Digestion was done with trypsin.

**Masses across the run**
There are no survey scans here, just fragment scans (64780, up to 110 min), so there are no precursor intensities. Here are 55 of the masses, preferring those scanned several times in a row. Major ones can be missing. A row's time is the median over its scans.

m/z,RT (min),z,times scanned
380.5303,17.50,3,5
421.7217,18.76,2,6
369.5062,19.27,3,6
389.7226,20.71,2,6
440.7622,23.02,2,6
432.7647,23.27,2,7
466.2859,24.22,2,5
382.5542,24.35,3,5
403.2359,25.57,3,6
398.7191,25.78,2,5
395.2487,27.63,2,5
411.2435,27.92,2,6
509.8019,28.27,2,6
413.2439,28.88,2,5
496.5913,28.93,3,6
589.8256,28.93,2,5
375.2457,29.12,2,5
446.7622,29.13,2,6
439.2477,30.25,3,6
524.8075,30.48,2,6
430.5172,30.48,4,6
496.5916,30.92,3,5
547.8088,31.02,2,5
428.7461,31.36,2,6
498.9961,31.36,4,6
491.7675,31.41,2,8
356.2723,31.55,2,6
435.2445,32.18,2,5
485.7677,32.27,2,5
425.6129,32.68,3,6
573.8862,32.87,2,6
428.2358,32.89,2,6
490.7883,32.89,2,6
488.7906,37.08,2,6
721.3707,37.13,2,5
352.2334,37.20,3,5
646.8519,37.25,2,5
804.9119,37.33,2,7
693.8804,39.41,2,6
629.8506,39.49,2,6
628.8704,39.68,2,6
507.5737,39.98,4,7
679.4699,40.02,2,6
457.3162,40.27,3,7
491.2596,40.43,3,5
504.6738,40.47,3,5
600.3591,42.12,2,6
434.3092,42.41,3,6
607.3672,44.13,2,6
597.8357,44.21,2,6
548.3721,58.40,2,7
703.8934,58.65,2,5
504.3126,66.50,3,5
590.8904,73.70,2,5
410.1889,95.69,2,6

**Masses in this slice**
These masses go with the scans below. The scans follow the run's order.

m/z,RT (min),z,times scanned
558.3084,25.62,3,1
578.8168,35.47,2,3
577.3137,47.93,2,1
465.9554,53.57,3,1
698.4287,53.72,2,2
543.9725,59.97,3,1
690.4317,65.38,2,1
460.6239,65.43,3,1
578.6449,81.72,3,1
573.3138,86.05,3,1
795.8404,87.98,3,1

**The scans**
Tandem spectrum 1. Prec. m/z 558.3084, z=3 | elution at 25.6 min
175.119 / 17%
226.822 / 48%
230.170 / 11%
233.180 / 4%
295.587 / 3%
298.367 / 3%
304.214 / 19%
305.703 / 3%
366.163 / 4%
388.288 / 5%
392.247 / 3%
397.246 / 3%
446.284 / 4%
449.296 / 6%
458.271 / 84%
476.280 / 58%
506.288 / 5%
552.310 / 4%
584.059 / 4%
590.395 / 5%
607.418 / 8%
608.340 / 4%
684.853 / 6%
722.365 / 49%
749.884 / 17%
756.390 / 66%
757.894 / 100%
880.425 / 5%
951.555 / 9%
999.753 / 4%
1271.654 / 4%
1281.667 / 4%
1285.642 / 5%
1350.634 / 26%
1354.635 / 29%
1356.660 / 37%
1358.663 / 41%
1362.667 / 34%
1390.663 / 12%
Peptide matches: {"(+304.21)-SNTDASGEK(+304.21)R": "99%"}
Fragment annotation: y1 at 175.119, y2 at 607.418, y2 2+ at 304.214, y4 2+ at 397.246, y6 at 951.555, y6 2+ at 476.280, y9 at 1281.667, b1 at 392.247, b2 at 506.288, b4 at 722.365, b6 at 880.425, y2-NH3 at 590.395, prec-H2O 3+ at 552.310

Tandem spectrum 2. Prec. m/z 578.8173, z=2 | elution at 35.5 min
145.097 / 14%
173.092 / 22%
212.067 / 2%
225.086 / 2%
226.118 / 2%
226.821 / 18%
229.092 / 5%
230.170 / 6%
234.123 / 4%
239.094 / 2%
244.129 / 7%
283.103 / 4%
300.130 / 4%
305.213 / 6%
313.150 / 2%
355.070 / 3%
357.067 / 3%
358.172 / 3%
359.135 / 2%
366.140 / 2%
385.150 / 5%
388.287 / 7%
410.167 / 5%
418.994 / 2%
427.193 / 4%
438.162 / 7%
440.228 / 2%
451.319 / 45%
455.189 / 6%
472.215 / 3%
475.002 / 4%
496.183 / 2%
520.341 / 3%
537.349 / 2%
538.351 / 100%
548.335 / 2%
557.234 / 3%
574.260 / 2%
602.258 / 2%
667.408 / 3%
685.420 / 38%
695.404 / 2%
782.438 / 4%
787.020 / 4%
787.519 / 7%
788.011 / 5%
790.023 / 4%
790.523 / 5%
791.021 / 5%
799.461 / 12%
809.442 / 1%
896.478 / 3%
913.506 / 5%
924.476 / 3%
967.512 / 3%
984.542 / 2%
Peptide matches: {"TAANNFSK(+304.21)": "99%"}
Fragment annotation: y1 at 451.319, y2 at 538.351, y3 at 685.420, y4 at 799.461, y5 at 913.506, y6 at 984.542, b2 at 173.092, b3 at 244.129, b4 at 358.172, b5 at 472.215, y2-H2O at 520.341, y3-H2O at 667.408, y4-NH3 at 782.438, y5-NH3 at 896.478, y6-NH3 at 967.512, b3-H2O at 226.118, b5-NH3 at 455.189, b6-NH3 at 602.258, a2 at 145.097, int NN at 229.092, int ANN at 300.130, whole tag at 305.213

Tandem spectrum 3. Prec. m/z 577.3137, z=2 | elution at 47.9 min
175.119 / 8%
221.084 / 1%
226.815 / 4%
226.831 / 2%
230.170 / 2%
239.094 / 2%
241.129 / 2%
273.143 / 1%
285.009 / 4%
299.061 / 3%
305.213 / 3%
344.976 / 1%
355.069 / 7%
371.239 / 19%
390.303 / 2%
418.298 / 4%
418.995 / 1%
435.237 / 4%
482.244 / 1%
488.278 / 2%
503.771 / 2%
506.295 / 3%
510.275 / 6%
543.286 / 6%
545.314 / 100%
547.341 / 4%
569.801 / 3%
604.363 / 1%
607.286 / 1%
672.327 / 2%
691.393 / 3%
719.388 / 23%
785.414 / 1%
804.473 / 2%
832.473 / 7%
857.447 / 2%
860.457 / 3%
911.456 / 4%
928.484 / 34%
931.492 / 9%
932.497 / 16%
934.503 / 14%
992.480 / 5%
Peptide matches: {"(+304.21)-LEGDLM(+15.99)R": "99%"}
Fragment annotation: y1 at 175.119, y3 at 435.237, y5 at 607.286, b1 at 418.298, b2 at 547.341, b3 at 604.363, b4 at 719.388, b5 at 832.473, y3-CH4SO at 371.239, y5-CH4SO at 543.286, y6-CH4SO at 672.327, a1 at 390.303, a4 at 691.393, a5 at 804.473, prec-CH4SO 2+ at 545.314, whole tag at 305.213

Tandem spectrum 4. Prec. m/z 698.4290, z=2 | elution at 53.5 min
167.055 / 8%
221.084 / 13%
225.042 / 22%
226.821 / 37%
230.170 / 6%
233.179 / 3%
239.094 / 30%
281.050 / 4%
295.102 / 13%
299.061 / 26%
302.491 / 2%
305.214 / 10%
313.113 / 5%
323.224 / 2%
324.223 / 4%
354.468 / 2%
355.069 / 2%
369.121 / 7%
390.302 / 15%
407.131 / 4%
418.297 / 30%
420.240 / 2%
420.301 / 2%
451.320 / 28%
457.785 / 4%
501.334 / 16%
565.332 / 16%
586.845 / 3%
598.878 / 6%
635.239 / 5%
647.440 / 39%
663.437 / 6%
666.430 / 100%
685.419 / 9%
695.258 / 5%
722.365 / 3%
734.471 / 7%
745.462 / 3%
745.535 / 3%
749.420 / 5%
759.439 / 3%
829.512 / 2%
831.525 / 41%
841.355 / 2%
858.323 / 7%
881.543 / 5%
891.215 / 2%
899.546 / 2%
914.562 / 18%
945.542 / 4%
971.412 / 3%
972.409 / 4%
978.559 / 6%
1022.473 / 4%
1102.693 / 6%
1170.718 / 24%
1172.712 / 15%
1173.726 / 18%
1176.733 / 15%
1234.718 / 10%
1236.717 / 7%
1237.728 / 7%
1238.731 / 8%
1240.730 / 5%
Peptide matches: {"(+304.21)-LM(+15.99)PSPVK(+304.21)": "99%"}
Fragment annotation: y1 at 451.320, y3 at 647.440, y4 at 734.471, y5 at 831.525, y6 at 978.559, b1 at 418.297, b2 at 565.332, b4 at 749.420, b6 at 945.542, y6-CH4SO at 914.562, b2-CH4SO at 501.334, b4-CH4SO at 685.419, b6-CH4SO at 881.543, a1 at 390.302, prec-CH4SO 2+ at 666.430, whole tag at 305.214

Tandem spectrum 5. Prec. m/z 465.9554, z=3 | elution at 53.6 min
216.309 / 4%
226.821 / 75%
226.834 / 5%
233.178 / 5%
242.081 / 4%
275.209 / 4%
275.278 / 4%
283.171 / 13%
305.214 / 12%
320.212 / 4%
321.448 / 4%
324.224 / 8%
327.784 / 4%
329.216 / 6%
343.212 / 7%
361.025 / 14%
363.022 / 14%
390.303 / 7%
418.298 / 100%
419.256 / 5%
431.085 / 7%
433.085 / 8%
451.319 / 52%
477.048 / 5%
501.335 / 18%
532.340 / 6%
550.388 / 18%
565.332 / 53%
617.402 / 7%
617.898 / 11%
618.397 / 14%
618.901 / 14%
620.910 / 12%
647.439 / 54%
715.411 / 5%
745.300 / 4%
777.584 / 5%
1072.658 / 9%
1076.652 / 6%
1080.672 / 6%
Same neutral mass as scan 4, at another charge and at about the same time. Recurring here: that scan's b1, b2, y1 and y3.
Peptide matches: {"(+304.21)-LM(+15.99)PSPVK(+304.21)": "95%"}
Fragment annotation: y1 at 451.319, y2 at 550.388, y3 at 647.439, y3 2+ at 324.224, b1 at 418.298, b2 at 565.332, b2-CH4SO at 501.335, a1 at 390.303, whole tag at 305.214

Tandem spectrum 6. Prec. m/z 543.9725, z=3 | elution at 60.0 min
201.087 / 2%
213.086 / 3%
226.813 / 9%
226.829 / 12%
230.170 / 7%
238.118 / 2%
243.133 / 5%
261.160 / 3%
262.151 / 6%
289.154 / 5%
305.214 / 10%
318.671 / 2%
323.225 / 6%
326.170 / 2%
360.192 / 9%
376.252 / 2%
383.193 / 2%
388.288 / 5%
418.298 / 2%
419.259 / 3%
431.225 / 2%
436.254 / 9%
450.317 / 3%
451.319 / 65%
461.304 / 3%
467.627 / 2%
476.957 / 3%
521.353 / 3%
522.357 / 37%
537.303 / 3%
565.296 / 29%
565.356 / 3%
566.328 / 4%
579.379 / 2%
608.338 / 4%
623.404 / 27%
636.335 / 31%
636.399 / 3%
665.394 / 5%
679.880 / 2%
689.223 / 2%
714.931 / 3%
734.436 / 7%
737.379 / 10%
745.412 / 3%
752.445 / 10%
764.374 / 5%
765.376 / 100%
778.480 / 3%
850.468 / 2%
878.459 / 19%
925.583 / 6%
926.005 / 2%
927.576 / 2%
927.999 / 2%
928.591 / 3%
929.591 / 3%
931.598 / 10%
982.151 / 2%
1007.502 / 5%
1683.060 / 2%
Peptide matches: {"(+304.21)-MEAELETAK(+304.21)": "99%"}
Fragment annotation: y1 at 451.319, y2 at 522.357, y3 at 623.404, y4 at 752.445, b1 at 436.254, b2 at 565.296, b3 at 636.335, b4 at 765.376, b5 at 878.459, b6 at 1007.502, y4-H2O at 734.436, a2 at 537.303, a3 at 608.338, a4 at 737.379, a5 at 850.468, int EA at 201.087, int EL at 243.133, whole tag at 305.214

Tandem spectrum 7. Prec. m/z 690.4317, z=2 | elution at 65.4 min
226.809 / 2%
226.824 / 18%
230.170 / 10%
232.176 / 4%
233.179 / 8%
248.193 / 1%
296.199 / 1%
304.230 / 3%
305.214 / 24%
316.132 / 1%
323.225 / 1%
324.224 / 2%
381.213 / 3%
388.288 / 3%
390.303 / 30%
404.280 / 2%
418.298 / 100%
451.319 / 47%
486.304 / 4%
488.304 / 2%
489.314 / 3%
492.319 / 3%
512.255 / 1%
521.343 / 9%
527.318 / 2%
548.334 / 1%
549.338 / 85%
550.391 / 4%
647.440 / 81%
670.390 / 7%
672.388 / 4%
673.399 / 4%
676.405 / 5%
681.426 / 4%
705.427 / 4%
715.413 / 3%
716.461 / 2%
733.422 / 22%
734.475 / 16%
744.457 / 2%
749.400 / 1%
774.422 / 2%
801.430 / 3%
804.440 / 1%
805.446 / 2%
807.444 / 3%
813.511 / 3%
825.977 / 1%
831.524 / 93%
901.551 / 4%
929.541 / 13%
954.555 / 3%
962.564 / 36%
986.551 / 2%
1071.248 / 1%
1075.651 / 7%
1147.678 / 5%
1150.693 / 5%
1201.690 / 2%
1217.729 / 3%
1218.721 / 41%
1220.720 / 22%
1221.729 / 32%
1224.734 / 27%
Compared with scan 4, the neutral mass is about 15.99 Da lighter. The peaks in common include scan 4's b1, y1, y3, y4 and y5. Moved by the same mass: scan 4's b2 to 549.338, b4 to 733.422, b6 to 929.541, y6 to 962.564.
Peptide matches: {"(+304.21)-LMPSPVK(+304.21)": "99%"}
Fragment annotation: y1 at 451.319, y2 at 550.391, y3 at 647.440, y4 at 734.475, y5 at 831.524, y6 at 962.564, b1 at 418.298, b2 at 549.338, b4 at 733.422, b6 at 929.541, y4-H2O at 716.461, y5-H2O at 813.511, b4-H2O at 715.413, a1 at 390.303, a2 at 521.343, a4 at 705.427, a6 at 901.551, prec-H2O 2+ at 681.426, int MPS at 316.132, int PSPV at 381.213, whole tag at 305.214

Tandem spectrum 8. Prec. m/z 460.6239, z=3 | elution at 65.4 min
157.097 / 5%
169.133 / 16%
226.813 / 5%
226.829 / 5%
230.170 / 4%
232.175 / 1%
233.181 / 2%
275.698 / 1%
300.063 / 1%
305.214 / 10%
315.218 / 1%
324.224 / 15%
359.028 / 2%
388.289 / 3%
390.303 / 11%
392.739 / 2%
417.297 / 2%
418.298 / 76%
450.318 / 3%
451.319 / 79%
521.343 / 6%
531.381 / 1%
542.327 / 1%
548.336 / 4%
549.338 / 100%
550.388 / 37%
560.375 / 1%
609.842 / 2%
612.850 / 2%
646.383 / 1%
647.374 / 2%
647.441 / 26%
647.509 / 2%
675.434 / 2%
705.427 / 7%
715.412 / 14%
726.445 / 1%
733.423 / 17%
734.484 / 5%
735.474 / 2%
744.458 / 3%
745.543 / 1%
Same neutral mass as scan 7, in a different charge state and at about the same time. Recurring here: that scan's b1, b2, b4, y1, y2 and y3.
Peptide matches: {"(+304.21)-LMPSPVK(+304.21)": "99%"}
Fragment annotation: y1 at 451.319, y2 at 550.388, y2 2+ at 275.698, y3 at 647.441, y3 2+ at 324.224, b1 at 418.298, b2 at 549.338, b4 at 733.423, b4-H2O at 715.412, a1 at 390.303, a2 at 521.343, a4 at 705.427, whole tag at 305.214

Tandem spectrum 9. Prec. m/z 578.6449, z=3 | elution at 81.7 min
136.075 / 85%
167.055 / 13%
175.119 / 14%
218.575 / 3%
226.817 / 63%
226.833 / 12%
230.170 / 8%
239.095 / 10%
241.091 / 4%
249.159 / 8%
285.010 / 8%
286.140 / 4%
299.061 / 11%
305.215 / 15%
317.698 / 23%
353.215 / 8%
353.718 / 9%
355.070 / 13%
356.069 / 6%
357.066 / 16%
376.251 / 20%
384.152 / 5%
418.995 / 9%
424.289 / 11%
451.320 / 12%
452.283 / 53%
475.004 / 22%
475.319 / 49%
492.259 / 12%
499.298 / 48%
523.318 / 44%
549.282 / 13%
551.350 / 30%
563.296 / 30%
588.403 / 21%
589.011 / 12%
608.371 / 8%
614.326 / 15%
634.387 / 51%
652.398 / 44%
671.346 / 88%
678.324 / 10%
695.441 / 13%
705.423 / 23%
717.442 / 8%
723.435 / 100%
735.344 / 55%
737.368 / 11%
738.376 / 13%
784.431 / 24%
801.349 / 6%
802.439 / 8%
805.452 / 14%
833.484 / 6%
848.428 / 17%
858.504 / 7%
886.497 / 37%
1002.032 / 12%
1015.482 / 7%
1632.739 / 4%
Peptide matches: {"(+304.21)-FVTAYLGDAGM(+15.99)LR": "99%"}
Fragment annotation: y1 at 175.119, y4 at 492.259, y5 at 563.296, y6 at 678.324, y7 at 735.344, y8 at 848.428, b1 at 452.283, b2 at 551.350, b3 at 652.398, b4 at 723.435, b5 at 886.497, y5-CH4SO at 499.298, y6-CH4SO at 614.326, y7-CH4SO at 671.346, y8-CH4SO at 784.431, b3-H2O at 634.387, b4-H2O at 705.423, a1 at 424.289, a4 at 695.441, a5 at 858.504, int LGD at 286.140, imm(Y) at 136.075, whole tag at 305.215

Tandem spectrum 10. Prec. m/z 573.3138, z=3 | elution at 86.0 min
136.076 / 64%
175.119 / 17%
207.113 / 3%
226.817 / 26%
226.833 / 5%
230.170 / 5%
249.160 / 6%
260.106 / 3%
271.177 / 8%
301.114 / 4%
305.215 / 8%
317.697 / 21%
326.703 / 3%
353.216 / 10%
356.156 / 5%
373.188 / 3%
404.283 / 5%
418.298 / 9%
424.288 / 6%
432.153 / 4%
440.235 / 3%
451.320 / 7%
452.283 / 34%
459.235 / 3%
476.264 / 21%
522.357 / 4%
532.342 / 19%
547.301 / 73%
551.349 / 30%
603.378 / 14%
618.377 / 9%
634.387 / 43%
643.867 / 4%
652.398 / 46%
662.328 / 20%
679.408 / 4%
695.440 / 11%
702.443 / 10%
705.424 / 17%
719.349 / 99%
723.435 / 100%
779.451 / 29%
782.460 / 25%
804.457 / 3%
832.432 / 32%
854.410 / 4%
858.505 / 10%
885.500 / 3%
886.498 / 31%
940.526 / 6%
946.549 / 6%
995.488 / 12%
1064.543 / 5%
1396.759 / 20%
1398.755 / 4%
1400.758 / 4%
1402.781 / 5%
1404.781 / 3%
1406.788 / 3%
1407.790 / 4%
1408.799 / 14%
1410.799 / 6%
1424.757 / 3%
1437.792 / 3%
Against scan 9, this peptide measures about 15.99 Da lighter. Recurring here: scan 9's b1, b2, b3, b4, b5 and y1. Shifted by that mass: scan 9's y4 to 476.264, y5 to 547.301, y6 to 662.328, y7 to 719.349, y8 to 832.432.
Peptide matches: {"(+304.21)-FVTAYLGDAGMLR": "99%"}
Fragment annotation: y1 at 175.119, y4 at 476.264, y5 at 547.301, y6 at 662.328, y7 at 719.349, y8 at 832.432, y9 at 995.488, b1 at 452.283, b2 at 551.349, b3 at 652.398, b4 at 723.435, b5 at 886.498, y2-NH3 at 271.177, y4-NH3 at 459.235, b3-H2O at 634.387, b4-H2O at 705.424, a1 at 424.288, a4 at 695.440, a5 at 858.505, int AGM at 260.106, int GDAG at 301.114, int AGML at 373.188, imm(Y) at 136.076, whole tag at 305.215

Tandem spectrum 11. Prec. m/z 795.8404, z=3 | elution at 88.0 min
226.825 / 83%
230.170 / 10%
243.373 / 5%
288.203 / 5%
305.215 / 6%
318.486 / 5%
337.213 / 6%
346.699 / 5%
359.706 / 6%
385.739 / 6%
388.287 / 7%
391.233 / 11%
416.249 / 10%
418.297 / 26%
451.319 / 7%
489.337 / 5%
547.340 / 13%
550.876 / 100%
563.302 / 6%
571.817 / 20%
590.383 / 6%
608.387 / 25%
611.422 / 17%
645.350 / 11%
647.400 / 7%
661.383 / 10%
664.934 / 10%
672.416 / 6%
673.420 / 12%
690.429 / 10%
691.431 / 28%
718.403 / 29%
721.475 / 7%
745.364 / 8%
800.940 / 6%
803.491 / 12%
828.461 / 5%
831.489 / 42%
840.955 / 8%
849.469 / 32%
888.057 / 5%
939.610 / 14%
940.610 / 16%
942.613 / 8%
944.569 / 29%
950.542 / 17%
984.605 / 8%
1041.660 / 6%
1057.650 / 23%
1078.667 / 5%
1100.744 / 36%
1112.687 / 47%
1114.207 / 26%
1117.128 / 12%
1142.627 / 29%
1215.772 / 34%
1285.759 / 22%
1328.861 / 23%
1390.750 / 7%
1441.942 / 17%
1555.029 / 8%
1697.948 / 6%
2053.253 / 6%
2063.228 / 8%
Peptide matches: {"(+304.21)-IENGLLLLN(+0.98)GK(+304.21)PLLIR": "99%"}
Fragment annotation: y2 at 288.203, y5 at 611.422, y7 at 1100.744, y7 2+ at 550.876, y8 at 1215.772, y8 2+ at 608.387, y9 at 1328.861, y9 2+ at 664.934, y10 at 1441.942, y10 2+ at 721.475, y11 at 1555.029, y15 2+ at 984.605, b1 at 418.297, b2 at 547.340, b3 at 661.383, b4 at 718.403, b5 at 831.489, b6 at 944.569, b7 at 1057.650, b9 at 1285.759, b11 2+ at 888.057, a5 at 803.491, whole tag at 305.215

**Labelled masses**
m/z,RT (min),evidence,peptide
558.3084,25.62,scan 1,(+304.21)-SNTDASGEK(+304.21)R
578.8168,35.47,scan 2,TAANNFSK(+304.21)
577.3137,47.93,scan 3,(+304.21)-LEGDLM(+15.99)R
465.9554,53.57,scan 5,(+304.21)-LM(+15.99)PSPVK(+304.21)
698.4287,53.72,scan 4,(+304.21)-LM(+15.99)PSPVK(+304.21)
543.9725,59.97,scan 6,(+304.21)-MEAELETAK(+304.21)
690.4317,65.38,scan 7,(+304.21)-LMPSPVK(+304.21)
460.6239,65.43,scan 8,(+304.21)-LMPSPVK(+304.21)
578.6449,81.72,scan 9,(+304.21)-FVTAYLGDAGM(+15.99)LR
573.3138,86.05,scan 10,(+304.21)-FVTAYLGDAGMLR
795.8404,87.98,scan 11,(+304.21)-IENGLLLLN(+0.98)GK(+304.21)PLLIR